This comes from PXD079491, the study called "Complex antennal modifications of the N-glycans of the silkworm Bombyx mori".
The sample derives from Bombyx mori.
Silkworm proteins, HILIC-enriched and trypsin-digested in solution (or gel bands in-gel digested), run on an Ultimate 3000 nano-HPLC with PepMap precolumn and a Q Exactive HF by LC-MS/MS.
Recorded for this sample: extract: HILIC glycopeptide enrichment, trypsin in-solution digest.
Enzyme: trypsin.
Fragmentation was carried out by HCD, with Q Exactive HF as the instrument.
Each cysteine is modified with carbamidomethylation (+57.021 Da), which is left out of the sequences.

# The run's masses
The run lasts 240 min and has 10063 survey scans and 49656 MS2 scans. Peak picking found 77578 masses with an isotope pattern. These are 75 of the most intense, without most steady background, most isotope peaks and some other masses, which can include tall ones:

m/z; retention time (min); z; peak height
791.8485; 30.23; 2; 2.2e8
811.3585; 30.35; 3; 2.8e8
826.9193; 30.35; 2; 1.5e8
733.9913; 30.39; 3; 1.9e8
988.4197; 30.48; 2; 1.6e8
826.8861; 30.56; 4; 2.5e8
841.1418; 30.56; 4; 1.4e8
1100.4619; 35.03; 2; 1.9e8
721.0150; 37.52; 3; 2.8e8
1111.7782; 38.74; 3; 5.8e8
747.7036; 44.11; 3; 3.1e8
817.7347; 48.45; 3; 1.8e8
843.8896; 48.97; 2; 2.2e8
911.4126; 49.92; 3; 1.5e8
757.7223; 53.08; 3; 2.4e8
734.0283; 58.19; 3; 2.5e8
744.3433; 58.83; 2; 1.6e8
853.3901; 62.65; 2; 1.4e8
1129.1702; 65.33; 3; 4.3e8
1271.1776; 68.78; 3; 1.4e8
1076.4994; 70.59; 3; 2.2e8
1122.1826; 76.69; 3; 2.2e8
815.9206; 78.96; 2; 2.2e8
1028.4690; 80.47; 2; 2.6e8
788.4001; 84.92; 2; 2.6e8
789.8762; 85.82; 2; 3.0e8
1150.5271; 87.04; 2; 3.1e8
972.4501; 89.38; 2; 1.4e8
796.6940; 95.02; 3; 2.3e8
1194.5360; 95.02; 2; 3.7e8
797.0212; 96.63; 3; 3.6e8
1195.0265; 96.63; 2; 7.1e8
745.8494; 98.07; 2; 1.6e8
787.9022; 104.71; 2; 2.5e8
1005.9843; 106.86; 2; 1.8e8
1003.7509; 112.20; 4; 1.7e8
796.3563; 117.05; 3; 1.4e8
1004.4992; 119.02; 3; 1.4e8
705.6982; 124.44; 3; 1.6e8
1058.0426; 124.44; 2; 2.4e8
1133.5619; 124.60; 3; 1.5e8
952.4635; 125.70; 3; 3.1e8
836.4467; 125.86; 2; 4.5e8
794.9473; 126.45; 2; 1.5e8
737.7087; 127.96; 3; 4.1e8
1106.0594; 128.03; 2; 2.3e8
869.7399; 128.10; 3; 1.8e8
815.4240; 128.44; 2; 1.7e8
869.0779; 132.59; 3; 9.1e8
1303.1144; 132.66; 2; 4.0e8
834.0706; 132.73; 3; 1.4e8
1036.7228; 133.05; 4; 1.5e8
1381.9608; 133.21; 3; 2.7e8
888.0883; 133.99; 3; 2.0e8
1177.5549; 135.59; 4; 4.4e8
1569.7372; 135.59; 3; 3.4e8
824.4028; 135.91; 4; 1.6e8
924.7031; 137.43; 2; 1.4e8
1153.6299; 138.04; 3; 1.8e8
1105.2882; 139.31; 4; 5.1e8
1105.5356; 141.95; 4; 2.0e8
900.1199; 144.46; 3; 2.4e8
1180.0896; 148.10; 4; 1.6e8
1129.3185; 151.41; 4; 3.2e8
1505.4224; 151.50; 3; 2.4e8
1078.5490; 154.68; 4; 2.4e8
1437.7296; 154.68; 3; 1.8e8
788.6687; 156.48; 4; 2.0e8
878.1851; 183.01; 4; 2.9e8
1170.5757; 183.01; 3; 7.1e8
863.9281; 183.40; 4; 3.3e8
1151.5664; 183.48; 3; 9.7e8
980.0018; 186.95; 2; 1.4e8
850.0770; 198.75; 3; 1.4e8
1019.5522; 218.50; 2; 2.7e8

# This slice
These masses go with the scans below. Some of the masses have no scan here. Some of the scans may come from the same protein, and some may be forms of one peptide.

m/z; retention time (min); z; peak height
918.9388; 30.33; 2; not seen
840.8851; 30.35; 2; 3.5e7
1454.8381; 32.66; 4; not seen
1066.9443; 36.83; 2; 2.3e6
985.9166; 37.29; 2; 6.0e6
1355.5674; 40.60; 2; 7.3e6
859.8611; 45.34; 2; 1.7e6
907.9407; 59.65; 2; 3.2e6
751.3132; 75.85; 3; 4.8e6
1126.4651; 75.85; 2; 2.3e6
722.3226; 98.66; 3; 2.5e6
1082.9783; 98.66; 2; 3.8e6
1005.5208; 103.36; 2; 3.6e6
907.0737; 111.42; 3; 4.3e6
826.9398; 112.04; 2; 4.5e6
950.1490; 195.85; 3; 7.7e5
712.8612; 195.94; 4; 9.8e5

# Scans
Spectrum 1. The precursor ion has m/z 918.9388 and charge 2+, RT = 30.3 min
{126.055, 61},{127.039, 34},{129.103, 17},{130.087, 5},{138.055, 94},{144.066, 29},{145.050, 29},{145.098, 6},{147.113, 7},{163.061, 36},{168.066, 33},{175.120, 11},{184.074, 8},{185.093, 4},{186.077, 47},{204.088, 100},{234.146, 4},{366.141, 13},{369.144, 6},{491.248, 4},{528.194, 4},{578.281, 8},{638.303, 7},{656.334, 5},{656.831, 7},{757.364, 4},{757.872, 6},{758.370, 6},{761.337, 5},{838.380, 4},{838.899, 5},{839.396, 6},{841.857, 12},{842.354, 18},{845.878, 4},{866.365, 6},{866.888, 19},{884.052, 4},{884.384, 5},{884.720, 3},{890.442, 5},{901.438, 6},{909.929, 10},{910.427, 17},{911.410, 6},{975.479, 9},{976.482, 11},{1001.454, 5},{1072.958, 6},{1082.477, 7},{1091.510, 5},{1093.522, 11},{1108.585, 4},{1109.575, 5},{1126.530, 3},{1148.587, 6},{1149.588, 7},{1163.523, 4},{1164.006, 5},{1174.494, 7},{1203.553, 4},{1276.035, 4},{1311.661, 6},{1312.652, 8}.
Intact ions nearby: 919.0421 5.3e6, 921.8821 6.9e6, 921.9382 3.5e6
Interpreted peaks: 147.113 -> y1 +K | 234.146 -> y2 +S | 638.303 -> b6 | 1126.530 -> b12 | 129.103 -> y1-H2O | 130.087 -> y1-NH3 | 909.929 -> precursor-H2O++ | 910.427 -> precursor-NH3++
Best hit: RAHGTDGSASSVTSSTTSK
Match confidence: 60%
Protein: 26S proteasome non-ATPase regulatory subunit 1 (A0A8R2AM35), if the peptide is right

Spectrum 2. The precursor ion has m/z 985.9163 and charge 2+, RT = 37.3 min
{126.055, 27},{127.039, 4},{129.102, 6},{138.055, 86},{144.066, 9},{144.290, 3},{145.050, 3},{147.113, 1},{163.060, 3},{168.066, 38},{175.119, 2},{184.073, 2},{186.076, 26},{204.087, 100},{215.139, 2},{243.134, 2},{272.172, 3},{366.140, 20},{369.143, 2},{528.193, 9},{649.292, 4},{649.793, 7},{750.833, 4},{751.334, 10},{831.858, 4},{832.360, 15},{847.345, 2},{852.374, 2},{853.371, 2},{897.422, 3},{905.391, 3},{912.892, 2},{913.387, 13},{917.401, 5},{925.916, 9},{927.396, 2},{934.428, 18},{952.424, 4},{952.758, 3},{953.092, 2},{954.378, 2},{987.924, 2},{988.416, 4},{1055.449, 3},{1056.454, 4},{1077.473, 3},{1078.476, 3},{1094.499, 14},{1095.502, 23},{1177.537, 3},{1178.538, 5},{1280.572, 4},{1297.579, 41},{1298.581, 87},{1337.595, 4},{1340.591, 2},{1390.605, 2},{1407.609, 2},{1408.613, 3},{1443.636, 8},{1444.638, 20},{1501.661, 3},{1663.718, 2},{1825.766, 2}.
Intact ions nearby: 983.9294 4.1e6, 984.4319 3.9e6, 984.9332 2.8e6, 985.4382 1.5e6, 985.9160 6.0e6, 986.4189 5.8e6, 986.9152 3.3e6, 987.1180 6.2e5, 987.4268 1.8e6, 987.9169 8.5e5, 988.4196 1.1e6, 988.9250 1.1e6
Interpreted peaks: 147.113 -> y1 +K | 852.374 -> y8 | 243.134 -> b2 +LE | 847.345 -> b8 | 129.102 -> y1-H2O | 215.139 -> a2 | 138.055 -> HexNAc fragment oxonium | 144.066 -> HexNAc fragment oxonium | 168.066 -> HexNAc-2H2O oxonium | 186.076 -> HexNAc-H2O oxonium | 204.087 -> HexNAc oxonium | 366.140 -> HexHexNAc oxonium | 528.193 -> Hex2HexNAc oxonium | 649.292 -> Y1++ | 750.833 -> Y2++ | 831.858 -> Y3++ | 912.892 -> Y4++ | 1094.499 -> Y0 | 1297.579 -> Y1 | 1443.636 -> Y1+Fuc | 853.371 -> y8 isotope
Best hit: LEGAACN[+876.3223]MTK
Match confidence: 90%
Protein: Aminopeptidase N-13 (101736877, I3VR84)

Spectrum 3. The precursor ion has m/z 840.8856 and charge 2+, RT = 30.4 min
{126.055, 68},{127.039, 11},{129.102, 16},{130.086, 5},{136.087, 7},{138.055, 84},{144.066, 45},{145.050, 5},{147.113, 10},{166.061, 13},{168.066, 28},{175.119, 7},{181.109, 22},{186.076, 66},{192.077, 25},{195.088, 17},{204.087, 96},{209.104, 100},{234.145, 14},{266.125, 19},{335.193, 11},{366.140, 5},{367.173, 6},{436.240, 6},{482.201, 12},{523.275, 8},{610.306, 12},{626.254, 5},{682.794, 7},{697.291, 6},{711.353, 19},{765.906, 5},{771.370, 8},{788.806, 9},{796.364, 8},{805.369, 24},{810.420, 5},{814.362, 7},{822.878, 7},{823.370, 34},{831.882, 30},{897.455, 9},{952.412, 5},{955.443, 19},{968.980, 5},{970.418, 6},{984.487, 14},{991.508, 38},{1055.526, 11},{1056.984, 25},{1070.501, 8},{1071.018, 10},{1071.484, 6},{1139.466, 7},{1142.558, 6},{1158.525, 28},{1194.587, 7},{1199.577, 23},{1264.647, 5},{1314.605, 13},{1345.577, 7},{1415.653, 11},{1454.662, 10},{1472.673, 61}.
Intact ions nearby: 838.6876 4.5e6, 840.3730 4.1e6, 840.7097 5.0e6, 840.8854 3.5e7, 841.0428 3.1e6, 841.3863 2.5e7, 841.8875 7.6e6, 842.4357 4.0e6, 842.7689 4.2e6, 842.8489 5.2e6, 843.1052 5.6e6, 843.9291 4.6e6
Interpreted peaks: 147.113 -> y1 +K | 234.145 -> y2 +S | 335.193 -> y3 +T | 436.240 -> y4 +T | 523.275 -> y5 +S | 610.306 -> y6 +S | 711.353 -> y7 +T | 810.420 -> y8 +V | 897.455 -> y9 +S | 984.487 -> y10 +S | 1055.526 -> y11 +A | 1142.558 -> y12 +S | 1199.577 -> y13 +G | 1314.605 -> y14 +D | 1415.653 -> y15 +T | 1472.673 -> y16 +G | 805.369 -> y17++ +H | 209.104 -> b2 +AH | 266.125 -> b3 +G | 367.173 -> b4 +T | 482.201 -> b5 +D | 626.254 -> b7 +GS | 697.291 -> b8 +A | 970.418 -> b11 +SSV | 129.102 -> y1-H2O | 130.086 -> y1-NH3 | 1454.662 -> y16-H2O | 796.364 -> y17-H2O++ | 952.412 -> b11-H2O | 181.109 -> a2 | 831.882 -> precursor-H2O++ | 195.088 -> int HG
Best hit: AHGTDGSASSVTSSTTSK
Match confidence: 99%
Protein: 26S proteasome non-ATPase regulatory subunit 1 (A0A8R2AM35)

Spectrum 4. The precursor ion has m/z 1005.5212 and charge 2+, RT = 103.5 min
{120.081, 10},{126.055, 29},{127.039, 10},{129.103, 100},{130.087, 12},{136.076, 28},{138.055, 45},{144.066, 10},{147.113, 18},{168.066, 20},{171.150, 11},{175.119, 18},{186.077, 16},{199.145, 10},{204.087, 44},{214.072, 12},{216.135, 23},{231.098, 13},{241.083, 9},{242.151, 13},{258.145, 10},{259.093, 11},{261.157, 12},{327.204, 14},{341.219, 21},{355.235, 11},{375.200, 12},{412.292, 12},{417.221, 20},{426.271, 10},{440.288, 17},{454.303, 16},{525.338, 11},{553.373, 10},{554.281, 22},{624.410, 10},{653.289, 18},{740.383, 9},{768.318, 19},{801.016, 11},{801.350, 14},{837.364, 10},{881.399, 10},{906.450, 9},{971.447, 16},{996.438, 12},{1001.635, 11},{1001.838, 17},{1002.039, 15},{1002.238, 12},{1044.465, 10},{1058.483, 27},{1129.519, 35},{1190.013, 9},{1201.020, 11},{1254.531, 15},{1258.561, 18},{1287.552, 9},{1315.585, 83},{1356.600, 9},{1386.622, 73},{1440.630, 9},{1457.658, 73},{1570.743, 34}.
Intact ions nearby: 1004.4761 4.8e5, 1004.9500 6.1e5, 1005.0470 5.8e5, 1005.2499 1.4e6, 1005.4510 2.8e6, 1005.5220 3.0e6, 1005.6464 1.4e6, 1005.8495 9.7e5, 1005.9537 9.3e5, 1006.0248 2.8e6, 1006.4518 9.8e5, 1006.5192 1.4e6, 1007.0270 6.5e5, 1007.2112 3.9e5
Interpreted peaks: 175.119 -> y1 +R | 417.221 -> y4 +GAN | 554.281 -> y5 +H | 740.383 -> y7 +SV | 971.447 -> y9 +CA | 1058.483 -> y10 +S | 1129.519 -> y11 +A | 1258.561 -> y12 +E | 1315.585 -> y13 +G | 1386.622 -> y14 +A | 1457.658 -> y15 +A | 1570.743 -> y16 +L | 906.450 -> y19++ +AGL | 199.145 -> b2 +VV | 327.204 -> b4 +AG | 440.288 -> b5 +L | 553.373 -> b6 +L | 624.410 -> b7 +A | 1440.630 -> y15-NH3 | 171.150 -> a2 | 412.292 -> a5 | 242.151 -> int AGL | 258.145 -> int ASV | 341.219 -> int VAGL | 355.235 -> int AGLL
Best hit: VVAGLLAAGEASCASVHGANR
Match confidence: 99%
Protein: Succinate dehydrogenase [ubiquinone] flavoprotein subunit, mitochondrial (101735811, A0A8R1WKJ3)

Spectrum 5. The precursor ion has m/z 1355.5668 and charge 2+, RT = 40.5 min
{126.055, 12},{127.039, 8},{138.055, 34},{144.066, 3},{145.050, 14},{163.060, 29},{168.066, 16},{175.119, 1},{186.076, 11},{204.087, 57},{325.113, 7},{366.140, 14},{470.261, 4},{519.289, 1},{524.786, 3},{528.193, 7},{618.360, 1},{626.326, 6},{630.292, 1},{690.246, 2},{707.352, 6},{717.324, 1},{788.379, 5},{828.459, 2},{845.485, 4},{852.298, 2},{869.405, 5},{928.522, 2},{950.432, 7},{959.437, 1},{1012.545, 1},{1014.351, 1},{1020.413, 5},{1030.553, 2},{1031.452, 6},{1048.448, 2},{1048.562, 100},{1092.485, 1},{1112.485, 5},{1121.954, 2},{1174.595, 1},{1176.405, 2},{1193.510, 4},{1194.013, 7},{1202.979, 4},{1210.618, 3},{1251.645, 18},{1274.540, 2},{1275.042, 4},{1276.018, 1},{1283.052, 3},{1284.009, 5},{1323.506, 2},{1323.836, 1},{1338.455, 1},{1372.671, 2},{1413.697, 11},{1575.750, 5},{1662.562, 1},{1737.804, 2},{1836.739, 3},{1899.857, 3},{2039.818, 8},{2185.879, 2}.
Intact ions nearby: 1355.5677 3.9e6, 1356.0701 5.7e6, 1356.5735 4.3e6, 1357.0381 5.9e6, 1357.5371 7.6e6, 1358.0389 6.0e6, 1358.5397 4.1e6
Interpreted peaks: 175.119 -> y1 +R | 519.289 -> y5 | 618.360 -> y6 +V | 138.055 -> HexNAc fragment oxonium | 144.066 -> HexNAc fragment oxonium | 168.066 -> HexNAc-2H2O oxonium | 186.076 -> HexNAc-H2O oxonium | 204.087 -> HexNAc oxonium | 366.140 -> HexHexNAc oxonium | 524.786 -> Y1++ | 528.193 -> Hex2HexNAc oxonium | 626.326 -> Y2++ | 707.352 -> Y3++ | 788.379 -> Y4++ | 845.485 -> Y0 | 869.405 -> Y5++ | 1048.562 -> Y1 | 1251.645 -> Y2 | 1413.697 -> Y3 | 1575.750 -> Y4 | 1737.804 -> Y5
Best hit: IN[+1864.6342]VTATAR
Match confidence: 90%
Protein: Mannosyl-oligosaccharide glucosidase (A0A8R1WLX4)

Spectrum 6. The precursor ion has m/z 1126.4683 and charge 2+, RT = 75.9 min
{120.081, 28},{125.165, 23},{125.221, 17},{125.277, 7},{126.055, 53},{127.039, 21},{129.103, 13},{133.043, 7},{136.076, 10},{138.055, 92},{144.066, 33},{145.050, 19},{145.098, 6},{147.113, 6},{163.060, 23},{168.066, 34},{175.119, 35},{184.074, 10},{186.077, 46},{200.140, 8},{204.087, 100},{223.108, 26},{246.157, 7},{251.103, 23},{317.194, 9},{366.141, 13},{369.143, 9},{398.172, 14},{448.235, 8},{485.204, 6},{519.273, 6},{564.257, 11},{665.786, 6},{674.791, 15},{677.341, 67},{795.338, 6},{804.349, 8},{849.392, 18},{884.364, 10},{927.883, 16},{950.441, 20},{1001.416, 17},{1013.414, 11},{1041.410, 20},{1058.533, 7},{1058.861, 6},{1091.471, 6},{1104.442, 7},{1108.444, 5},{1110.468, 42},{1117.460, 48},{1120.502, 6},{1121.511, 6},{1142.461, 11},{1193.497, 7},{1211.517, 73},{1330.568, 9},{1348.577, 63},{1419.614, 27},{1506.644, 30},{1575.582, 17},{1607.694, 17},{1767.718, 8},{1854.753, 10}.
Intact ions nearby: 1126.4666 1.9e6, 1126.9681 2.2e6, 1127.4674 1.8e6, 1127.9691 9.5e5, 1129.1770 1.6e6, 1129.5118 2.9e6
Interpreted peaks: 175.119 -> y1 +R | 246.157 -> y2 +A | 317.194 -> y3 +A | 448.235 -> y4 +M | 519.273 -> y5 +A | 677.341 -> y7 +GT | 849.392 -> y9 +GD | 950.441 -> y10 +T | 1110.468 -> y11 +C | 1211.517 -> y12 +T | 1348.577 -> y13 +H | 674.791 -> y13++ | 1419.614 -> y14 +A | 1506.644 -> y15 +S | 1607.694 -> y16 +T | 804.349 -> y16++ | 1767.718 -> y17 +C | 884.364 -> y17++ | 1854.753 -> y18 +S | 927.883 -> y18++ | 1001.416 -> y19++ +F | 251.103 -> b2 +SY | 398.172 -> b3 +F | 485.204 -> b4 +S | 1041.410 -> b9 | 1142.461 -> b10 +T | 1575.582 -> b14 | 1193.497 -> y12-H2O | 1330.568 -> y13-H2O | 665.786 -> y13-H2O++ | 795.338 -> y16-H2O++ | 223.108 -> a2 | 1013.414 -> a9 | 1117.460 -> precursor-H2O++ | 120.081 -> immonium F | 133.043 -> immonium C(cam) | 136.076 -> immonium Y
Best hit: SYFSCTSAHTCTGDGTAMAAR
Match confidence: 99%
Protein: Succinate dehydrogenase [ubiquinone] flavoprotein subunit, mitochondrial (101735811, A0A8R1WKJ3)

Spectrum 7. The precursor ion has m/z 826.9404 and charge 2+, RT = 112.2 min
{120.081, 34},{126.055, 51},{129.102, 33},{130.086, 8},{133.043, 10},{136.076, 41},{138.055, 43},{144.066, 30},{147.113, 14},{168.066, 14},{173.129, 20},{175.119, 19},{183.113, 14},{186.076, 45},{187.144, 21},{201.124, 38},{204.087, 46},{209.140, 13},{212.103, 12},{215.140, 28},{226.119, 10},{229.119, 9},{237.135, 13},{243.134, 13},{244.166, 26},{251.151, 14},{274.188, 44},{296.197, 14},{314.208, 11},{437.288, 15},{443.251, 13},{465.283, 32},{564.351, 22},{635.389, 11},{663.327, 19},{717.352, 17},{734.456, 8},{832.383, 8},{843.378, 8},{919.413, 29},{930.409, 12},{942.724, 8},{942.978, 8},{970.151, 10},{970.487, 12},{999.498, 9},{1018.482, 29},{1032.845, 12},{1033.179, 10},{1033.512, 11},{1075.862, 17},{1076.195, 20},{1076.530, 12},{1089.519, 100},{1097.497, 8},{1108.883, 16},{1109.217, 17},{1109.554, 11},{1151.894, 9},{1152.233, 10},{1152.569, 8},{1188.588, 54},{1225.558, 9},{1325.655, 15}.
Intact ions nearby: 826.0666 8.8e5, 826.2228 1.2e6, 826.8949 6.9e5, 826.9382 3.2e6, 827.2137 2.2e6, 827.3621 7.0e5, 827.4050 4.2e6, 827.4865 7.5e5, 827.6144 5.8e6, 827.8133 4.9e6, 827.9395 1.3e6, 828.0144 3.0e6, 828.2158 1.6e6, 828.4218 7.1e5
Interpreted peaks: 175.119 -> y1 +R | 274.188 -> y2 +V | 717.352 -> y6 | 832.383 -> y7 +D | 919.413 -> y8 +S | 1018.482 -> y9 +V | 1089.519 -> y10 +A | 1188.588 -> y11 +V | 1325.655 -> y12 +H | 663.327 -> y12++ | 215.140 -> b2 +TL | 465.283 -> b4 +LH | 564.351 -> b5 +V | 635.389 -> b6 +A | 734.456 -> b7 +V | 187.144 -> a2 | 437.288 -> a4
Best hit: TLLHVAVSDVNDDVR
Match confidence: 99%
Protein: 26S proteasome non-ATPase regulatory subunit 1 (A0A8R2AM35)

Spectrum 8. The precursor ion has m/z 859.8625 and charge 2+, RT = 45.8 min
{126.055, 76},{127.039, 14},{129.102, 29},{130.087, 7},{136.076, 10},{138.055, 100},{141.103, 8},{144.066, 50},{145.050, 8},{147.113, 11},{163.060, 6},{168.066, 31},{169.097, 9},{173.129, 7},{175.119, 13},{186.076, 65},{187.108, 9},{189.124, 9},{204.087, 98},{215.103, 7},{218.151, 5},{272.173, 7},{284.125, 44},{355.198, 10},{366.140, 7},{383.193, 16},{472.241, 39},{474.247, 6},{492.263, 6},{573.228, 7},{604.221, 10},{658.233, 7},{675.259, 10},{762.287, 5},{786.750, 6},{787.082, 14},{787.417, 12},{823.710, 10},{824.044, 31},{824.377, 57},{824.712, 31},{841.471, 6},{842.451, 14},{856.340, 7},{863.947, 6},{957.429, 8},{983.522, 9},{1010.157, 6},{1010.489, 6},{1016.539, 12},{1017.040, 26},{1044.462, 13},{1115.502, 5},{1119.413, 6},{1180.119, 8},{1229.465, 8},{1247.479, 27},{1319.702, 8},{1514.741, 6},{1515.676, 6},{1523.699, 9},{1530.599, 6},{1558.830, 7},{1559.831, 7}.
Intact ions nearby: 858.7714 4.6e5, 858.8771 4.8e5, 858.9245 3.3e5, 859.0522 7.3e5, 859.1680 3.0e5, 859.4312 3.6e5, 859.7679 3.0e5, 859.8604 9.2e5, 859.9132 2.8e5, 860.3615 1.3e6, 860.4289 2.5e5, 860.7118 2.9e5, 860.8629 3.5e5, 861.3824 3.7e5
Interpreted peaks: no ion series assigned
Best hit: unknown

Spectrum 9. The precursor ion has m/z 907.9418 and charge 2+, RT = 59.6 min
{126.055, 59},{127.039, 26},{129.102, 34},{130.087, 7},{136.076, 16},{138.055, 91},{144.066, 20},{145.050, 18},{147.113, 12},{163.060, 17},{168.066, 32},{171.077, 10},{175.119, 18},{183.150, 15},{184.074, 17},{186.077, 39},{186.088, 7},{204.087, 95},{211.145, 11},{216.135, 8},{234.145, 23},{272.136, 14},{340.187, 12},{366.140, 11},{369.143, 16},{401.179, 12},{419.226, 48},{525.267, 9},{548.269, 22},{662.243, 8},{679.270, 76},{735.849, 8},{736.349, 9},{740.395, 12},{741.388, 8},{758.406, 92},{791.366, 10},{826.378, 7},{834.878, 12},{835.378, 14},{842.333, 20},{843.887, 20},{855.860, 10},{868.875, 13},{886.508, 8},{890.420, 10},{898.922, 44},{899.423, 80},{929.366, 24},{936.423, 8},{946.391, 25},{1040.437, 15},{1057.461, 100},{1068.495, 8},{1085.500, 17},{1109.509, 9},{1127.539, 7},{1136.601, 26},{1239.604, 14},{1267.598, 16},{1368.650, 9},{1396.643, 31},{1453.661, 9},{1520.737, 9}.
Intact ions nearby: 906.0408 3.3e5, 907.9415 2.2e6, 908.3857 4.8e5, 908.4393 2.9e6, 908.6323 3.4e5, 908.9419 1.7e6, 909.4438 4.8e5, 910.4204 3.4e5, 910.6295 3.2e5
Interpreted peaks: 147.113 -> y1 +K | 234.145 -> y2 +S | 419.226 -> y4 +GQ | 548.269 -> y5 +E | 758.406 -> y7 +PL | 886.508 -> y8 +K | 1136.601 -> y10 +YS | 272.136 -> b2 +RD | 401.179 -> b3 +E | 679.270 -> b5 +YD | 842.333 -> b6 +Y | 929.366 -> b7 +S | 1057.461 -> b8 +K | 1267.598 -> b10 +PL | 1396.643 -> b11 +E | 1453.661 -> b12 +G | 791.366 -> b13++ +Q | 834.878 -> b14++ +S | 129.102 -> y1-H2O | 130.087 -> y1-NH3 | 216.135 -> y2-H2O | 740.395 -> y7-H2O | 662.243 -> b5-NH3 | 1040.437 -> b8-NH3 | 1239.604 -> a10 | 1368.650 -> a11 | 898.922 -> precursor-H2O++ | 899.423 -> precursor-NH3++ | 183.150 -> int PL-CO | 186.088 -> int GQ | 211.145 -> int PL | 340.187 -> int PLE | 525.267 -> int PLEGQ | 136.076 -> immonium Y | 835.378 -> b14++ isotope
Best hit: RDEYDYSKPLEGQSK
Match confidence: 99%
Protein: Succinate dehydrogenase [ubiquinone] flavoprotein subunit, mitochondrial (101735811, A0A8R1WKJ3)

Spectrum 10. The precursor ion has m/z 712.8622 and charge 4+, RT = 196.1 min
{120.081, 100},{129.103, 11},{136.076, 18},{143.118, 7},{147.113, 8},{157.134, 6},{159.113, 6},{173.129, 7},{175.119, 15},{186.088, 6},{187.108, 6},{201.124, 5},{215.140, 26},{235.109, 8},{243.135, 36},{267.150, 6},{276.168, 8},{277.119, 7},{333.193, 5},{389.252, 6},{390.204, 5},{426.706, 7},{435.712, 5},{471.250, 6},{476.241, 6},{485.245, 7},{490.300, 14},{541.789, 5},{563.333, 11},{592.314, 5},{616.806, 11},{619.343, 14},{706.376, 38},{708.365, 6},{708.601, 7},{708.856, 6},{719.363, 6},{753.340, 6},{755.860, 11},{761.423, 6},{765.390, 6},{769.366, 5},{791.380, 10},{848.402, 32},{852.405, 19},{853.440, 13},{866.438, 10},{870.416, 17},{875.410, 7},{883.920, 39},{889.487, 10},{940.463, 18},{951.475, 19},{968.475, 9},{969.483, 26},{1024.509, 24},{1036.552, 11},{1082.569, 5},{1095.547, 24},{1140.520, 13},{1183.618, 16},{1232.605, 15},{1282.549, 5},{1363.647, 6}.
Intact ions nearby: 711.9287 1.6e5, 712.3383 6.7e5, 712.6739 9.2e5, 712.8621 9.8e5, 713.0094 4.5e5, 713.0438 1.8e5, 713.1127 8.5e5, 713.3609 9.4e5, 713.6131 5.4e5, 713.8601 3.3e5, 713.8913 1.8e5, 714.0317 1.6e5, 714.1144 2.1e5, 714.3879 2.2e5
Interpreted peaks: 175.119 -> y1 +R | 563.333 -> y4 +QFL | 765.390 -> y6 +SD | 866.438 -> y7 +T | 1024.509 -> y9 +GT | 1095.547 -> y10 +A | 1232.605 -> y11 +H | 616.806 -> y11++ | 1363.647 -> y12 +M | 755.860 -> y13++ +F | 791.380 -> y14++ +A | 848.402 -> y15++ +N | 883.920 -> y16++ +A | 940.463 -> y17++ +I | 187.108 -> b2 +VS | 769.366 -> b7 | 870.416 -> b8 +T | 435.712 -> b8++ | 969.483 -> b9 +V | 485.245 -> b9++ | 1082.569 -> b10 +I | 541.789 -> b10++ | 875.410 -> y16-NH3++ | 852.405 -> b8-H2O | 426.706 -> b8-H2O++ | 951.475 -> b9-H2O | 476.241 -> b9-H2O++ | 159.113 -> a2 | 708.601 -> precursor-NH3++++ | 173.129 -> int SI-CO | 186.088 -> int AN | 201.124 -> int SI | 120.081 -> immonium F | 708.856 -> precursor-NH3++++ isotope
Best hit: VSICHTATVIANAFMHAGTTSDQFLR
Match confidence: 99%
Protein: 26S proteasome non-ATPase regulatory subunit 1 (A0A8R2AM35)
Probably mixed in: IEIESFFEGDDFSETLTR (3+), giving 243.135 -> b2 | 276.168 -> y2 | 389.252 -> y3 | 490.300 -> y4 | 619.343 -> y5 | 706.376 -> y6 | 719.363 -> b6 | 853.440 -> y7 | 968.475 -> y8 | 1140.520 -> y10 | 1282.549 -> b11

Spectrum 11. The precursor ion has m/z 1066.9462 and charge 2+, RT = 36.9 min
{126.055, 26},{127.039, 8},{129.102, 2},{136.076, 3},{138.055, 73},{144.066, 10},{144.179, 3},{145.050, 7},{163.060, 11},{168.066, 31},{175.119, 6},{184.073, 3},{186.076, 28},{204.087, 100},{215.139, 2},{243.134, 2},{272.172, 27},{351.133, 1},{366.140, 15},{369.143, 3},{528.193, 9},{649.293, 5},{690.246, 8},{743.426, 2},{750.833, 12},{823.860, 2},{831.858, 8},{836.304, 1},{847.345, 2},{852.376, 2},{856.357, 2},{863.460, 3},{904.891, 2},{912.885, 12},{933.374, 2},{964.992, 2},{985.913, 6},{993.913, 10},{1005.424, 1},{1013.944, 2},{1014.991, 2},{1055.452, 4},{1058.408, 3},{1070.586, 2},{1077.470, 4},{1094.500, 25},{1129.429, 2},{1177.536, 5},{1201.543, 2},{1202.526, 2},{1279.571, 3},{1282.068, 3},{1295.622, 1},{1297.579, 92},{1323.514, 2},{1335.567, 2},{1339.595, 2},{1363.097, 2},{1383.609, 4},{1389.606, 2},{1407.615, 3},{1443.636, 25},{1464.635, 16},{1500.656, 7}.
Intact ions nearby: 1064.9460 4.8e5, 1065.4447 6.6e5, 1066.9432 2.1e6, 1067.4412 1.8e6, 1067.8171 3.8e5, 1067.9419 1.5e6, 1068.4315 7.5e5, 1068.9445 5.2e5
Interpreted peaks: 852.376 -> y8 | 243.134 -> b2 +LE | 847.345 -> b8 | 129.102 -> y1-H2O | 215.139 -> a2 | 138.055 -> HexNAc fragment oxonium | 144.066 -> HexNAc fragment oxonium | 168.066 -> HexNAc-2H2O oxonium | 186.076 -> HexNAc-H2O oxonium | 204.087 -> HexNAc oxonium | 366.140 -> HexHexNAc oxonium | 528.193 -> Hex2HexNAc oxonium | 649.293 -> Y1++ | 750.833 -> Y2++ | 823.860 -> Y2+Fuc++ | 831.858 -> Y3++ | 912.885 -> Y4++ | 993.913 -> Y5++ | 1094.500 -> Y0 | 1297.579 -> Y1 | 1443.636 -> Y1+Fuc | 1500.656 -> Y2
Best hit: LEGAACN[+1038.3751]MTK
Match confidence: 90%
Protein: Aminopeptidase N-13 (101736877, I3VR84)

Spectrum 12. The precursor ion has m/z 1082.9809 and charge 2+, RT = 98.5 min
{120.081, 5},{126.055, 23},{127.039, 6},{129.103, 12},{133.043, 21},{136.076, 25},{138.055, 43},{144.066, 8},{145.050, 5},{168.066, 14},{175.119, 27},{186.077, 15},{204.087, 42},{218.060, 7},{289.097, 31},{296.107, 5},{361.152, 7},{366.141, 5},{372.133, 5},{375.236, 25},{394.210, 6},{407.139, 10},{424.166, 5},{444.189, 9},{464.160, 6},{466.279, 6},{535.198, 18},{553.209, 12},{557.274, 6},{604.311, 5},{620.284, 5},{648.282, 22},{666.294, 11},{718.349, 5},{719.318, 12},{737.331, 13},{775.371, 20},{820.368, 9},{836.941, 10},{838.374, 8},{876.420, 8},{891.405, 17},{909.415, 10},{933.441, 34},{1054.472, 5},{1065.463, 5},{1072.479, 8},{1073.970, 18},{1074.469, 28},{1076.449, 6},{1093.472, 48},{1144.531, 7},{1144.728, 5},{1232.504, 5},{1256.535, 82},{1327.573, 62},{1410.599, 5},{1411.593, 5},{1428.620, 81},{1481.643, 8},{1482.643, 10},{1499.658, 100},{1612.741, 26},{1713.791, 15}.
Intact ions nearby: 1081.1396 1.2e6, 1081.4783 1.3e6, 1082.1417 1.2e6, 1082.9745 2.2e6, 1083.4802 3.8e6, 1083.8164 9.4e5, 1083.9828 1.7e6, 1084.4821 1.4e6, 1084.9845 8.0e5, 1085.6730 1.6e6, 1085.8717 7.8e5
Interpreted peaks: 175.119 -> y1 +R | 375.236 -> y3 +SI | 604.311 -> y5 +ND | 718.349 -> y6 +N | 775.371 -> y7 +G | 876.420 -> y8 +T | 933.441 -> y9 +G | 1093.472 -> y10 +C | 1256.535 -> y11 +Y | 1327.573 -> y12 +A | 1428.620 -> y13 +T | 1499.658 -> y14 +A | 1612.741 -> y15 +I | 1713.791 -> y16 +T | 289.097 -> b3 +AGC | 553.209 -> b5 +YT | 666.294 -> b6 +I | 737.331 -> b7 +A | 838.374 -> b8 +T | 909.415 -> b9 +A | 1072.479 -> b10 +Y | 1232.504 -> b11 +C | 1076.449 -> y10-NH3 | 1410.599 -> y13-H2O | 1411.593 -> y13-NH3 | 1481.643 -> y14-H2O | 1482.643 -> y14-NH3 | 535.198 -> b5-H2O | 648.282 -> b6-H2O | 719.318 -> b7-H2O | 820.368 -> b8-H2O | 891.405 -> b9-H2O | 1054.472 -> b10-H2O | 1073.970 -> precursor-H2O++ | 1074.469 -> precursor-NH3++ | 218.060 -> int GC | 133.043 -> immonium C(cam) | 136.076 -> immonium Y
Best hit: AGCYTIATAYCGTGNNDSIR
Match confidence: 99%
Protein: 26S proteasome non-ATPase regulatory subunit 1 (A0A8R2AM35)

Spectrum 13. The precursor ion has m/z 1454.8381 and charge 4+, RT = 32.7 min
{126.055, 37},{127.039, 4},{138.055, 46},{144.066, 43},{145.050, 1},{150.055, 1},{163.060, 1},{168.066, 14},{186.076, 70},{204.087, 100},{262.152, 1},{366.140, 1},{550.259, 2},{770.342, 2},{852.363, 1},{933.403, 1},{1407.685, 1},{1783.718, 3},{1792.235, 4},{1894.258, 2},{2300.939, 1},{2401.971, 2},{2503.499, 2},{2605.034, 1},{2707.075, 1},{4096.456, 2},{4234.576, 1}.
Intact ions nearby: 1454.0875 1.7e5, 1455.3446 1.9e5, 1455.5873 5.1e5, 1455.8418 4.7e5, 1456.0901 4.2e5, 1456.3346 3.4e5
Interpreted peaks: no ion series assigned
Best hit: none found

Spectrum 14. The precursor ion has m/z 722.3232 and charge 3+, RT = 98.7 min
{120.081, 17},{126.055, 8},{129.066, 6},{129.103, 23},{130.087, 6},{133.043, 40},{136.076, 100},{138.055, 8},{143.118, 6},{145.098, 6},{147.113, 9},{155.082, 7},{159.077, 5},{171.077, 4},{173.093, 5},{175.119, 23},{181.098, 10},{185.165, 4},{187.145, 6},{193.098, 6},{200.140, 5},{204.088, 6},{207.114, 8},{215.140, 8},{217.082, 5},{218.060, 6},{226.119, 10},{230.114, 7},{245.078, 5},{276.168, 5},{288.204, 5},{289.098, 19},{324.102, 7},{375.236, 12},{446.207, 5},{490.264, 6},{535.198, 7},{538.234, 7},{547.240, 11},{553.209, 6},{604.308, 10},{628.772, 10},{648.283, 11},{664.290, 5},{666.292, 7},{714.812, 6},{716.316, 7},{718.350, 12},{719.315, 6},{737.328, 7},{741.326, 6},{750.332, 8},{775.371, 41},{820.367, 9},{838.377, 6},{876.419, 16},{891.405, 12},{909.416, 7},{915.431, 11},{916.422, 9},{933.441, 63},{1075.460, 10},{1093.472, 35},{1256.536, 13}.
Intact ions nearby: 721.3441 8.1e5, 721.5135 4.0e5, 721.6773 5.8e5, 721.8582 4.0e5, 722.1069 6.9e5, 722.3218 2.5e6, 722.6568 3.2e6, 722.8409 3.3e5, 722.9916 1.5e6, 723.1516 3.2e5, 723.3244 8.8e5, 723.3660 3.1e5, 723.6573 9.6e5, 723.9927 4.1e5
Same neutral mass as scan 12, at another charge and at about the same time. Recurring here: scan 12's y3, y5, y6, y7, y8, y9, y10 and y11.
Interpreted peaks: 175.119 -> y1 +R | 288.204 -> y2 +I | 375.236 -> y3 +S | 490.264 -> y4 +D | 604.308 -> y5 +N | 718.350 -> y6 +N | 775.371 -> y7 +G | 876.419 -> y8 +T | 933.441 -> y9 +G | 1093.472 -> y10 +C | 547.240 -> y10++ | 1256.536 -> y11 +Y | 628.772 -> y11++ | 664.290 -> y12++ +A | 714.812 -> y13++ +T | 750.332 -> y14++ +A | 129.066 -> b2 +AG | 289.098 -> b3 +C | 553.209 -> b5 +YT | 666.292 -> b6 +I | 737.328 -> b7 +A | 838.377 -> b8 +T | 909.416 -> b9 +A | 915.431 -> y9-H2O | 916.422 -> y9-NH3 | 1075.460 -> y10-H2O | 538.234 -> y10-H2O++ | 741.326 -> y14-H2O++ | 535.198 -> b5-H2O | 648.283 -> b6-H2O | 719.315 -> b7-H2O | 820.367 -> b8-H2O | 891.405 -> b9-H2O | 716.316 -> precursor-H2O+++ | 145.098 -> int AT-CO | 155.082 -> int AT-H2O | 159.077 -> int GT | 173.093 -> int AT | 187.145 -> int TI-CO | 215.140 -> int TI | 218.060 -> int GC | 324.102 -> int CY | 133.043 -> immonium C(cam) | 136.076 -> immonium Y
Best hit: AGCYTIATAYCGTGNNDSIR
Match confidence: 99%
Protein: 26S proteasome non-ATPase regulatory subunit 1 (A0A8R2AM35)

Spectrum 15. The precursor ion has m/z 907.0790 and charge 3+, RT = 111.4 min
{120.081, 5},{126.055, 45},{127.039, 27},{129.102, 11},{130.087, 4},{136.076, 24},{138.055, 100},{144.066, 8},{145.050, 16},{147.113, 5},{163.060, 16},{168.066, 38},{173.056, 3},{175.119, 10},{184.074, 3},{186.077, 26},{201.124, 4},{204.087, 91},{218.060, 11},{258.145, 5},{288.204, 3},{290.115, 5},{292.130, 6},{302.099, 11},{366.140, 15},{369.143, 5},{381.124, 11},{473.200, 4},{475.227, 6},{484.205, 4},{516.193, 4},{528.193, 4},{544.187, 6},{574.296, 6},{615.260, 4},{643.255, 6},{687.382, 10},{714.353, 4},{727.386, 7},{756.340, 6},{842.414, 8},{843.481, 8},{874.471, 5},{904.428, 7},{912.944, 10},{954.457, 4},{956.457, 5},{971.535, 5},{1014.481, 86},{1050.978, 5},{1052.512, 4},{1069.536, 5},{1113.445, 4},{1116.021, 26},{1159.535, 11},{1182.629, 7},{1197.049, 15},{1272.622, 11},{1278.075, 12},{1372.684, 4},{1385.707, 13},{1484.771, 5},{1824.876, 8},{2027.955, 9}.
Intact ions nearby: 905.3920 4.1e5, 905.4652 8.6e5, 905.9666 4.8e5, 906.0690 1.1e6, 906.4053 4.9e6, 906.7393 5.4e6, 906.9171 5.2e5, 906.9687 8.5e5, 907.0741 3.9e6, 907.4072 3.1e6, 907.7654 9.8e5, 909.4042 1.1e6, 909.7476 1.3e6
Interpreted peaks: 175.119 -> y1 +R | 288.204 -> y2 +L | 727.386 -> y6 | 842.414 -> y7 +D | 956.457 -> y8 +N | 1069.536 -> y9 +L | 1182.629 -> y10 +L | 218.060 -> b2 +GC | 381.124 -> b3 +Y | 544.187 -> b4 +Y | 643.255 -> b5 +V | 756.340 -> b6 +L | 1052.512 -> y9-NH3 | 516.193 -> a4 | 615.260 -> a5 | 138.055 -> HexNAc fragment oxonium | 144.066 -> HexNAc fragment oxonium | 168.066 -> HexNAc-2H2O oxonium | 186.077 -> HexNAc-H2O oxonium | 204.087 -> HexNAc oxonium | 366.140 -> HexHexNAc oxonium | 528.193 -> Hex2HexNAc oxonium | 912.944 -> Y0++ | 1014.481 -> Y1++ | 1116.021 -> Y2++ | 1197.049 -> Y3++ | 1278.075 -> Y4++ | 1824.876 -> Y0 | 2027.955 -> Y1 | 136.076 -> immonium Y
Best hit: GCYYVLLNDTNSHLR with an N-glycan of about 892 Da, composition not settled, taking the precursor as the M+2 isotope peak
Match confidence: 90%
Protein: Aminopeptidase N-13 (101736877, I3VR84)

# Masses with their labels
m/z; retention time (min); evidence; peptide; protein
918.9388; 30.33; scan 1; RAHGTDGSASSVTSSTTSK (uncertain); 26S proteasome non-ATPase regulatory subunit 1 (A0A8R2AM35), if the peptide is right
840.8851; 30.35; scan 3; AHGTDGSASSVTSSTTSK; 26S proteasome non-ATPase regulatory subunit 1 (A0A8R2AM35)
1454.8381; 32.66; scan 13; unassigned; -
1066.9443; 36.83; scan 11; LEGAACN[+1038.3751]MTK; Aminopeptidase N-13 (I3VR84)
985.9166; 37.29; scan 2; LEGAACN[+876.3223]MTK; Aminopeptidase N-13 (I3VR84)
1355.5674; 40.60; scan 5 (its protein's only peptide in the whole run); IN[+1864.6342]VTATAR; Mannosyl-oligosaccharide glucosidase (A0A8R1WLX4) (rests on one peptide)
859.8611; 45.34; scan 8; unassigned; -
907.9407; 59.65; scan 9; RDEYDYSKPLEGQSK; Succinate dehydrogenase [ubiquinone] flavoprotein subunit, mitochondrial (A0A8R1WKJ3)
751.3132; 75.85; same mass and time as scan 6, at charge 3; SYFSCTSAHTCTGDGTAMAAR; Succinate dehydrogenase [ubiquinone] flavoprotein subunit, mitochondrial (A0A8R1WKJ3)
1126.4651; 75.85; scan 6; SYFSCTSAHTCTGDGTAMAAR; Succinate dehydrogenase [ubiquinone] flavoprotein subunit, mitochondrial (A0A8R1WKJ3)
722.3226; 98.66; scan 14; AGCYTIATAYCGTGNNDSIR; 26S proteasome non-ATPase regulatory subunit 1 (A0A8R2AM35)
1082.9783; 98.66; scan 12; AGCYTIATAYCGTGNNDSIR; 26S proteasome non-ATPase regulatory subunit 1 (A0A8R2AM35)
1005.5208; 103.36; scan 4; VVAGLLAAGEASCASVHGANR; Succinate dehydrogenase [ubiquinone] flavoprotein subunit, mitochondrial (A0A8R1WKJ3)
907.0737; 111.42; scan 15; GCYYVLLNDTNSHLR carrying about 892 Da of N-glycan of unsettled composition, taking the precursor as the M+2 isotope peak; Aminopeptidase N-13 (I3VR84)
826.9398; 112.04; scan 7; TLLHVAVSDVNDDVR; 26S proteasome non-ATPase regulatory subunit 1 (A0A8R2AM35)
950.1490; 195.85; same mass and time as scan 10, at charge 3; VSICHTATVIANAFMHAGTTSDQFLR; 26S proteasome non-ATPase regulatory subunit 1 (A0A8R2AM35)
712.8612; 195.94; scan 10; VSICHTATVIANAFMHAGTTSDQFLR; 26S proteasome non-ATPase regulatory subunit 1 (A0A8R2AM35)

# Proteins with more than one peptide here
- Scans 2, 11 and 15: 2 peptides of Aminopeptidase N-13 (101736877, I3VR84). These scans cover residues 672-681 and 757-771 of its 855 residues.
- Scans 3, 7, 10, 12 and 14: 4 peptides of 26S proteasome non-ATPase regulatory subunit 1 (A0A8R2AM35). These scans cover residues 366-391, 585-619 and 849-866 of its 995 residues. Scan 1 may belong here too.
- Scans 4, 6 and 9: 3 peptides of Succinate dehydrogenase [ubiquinone] flavoprotein subunit, mitochondrial (101735811, A0A8R1WKJ3). These scans cover residues 253-273, 422-442 and 592-606 of its 655 residues.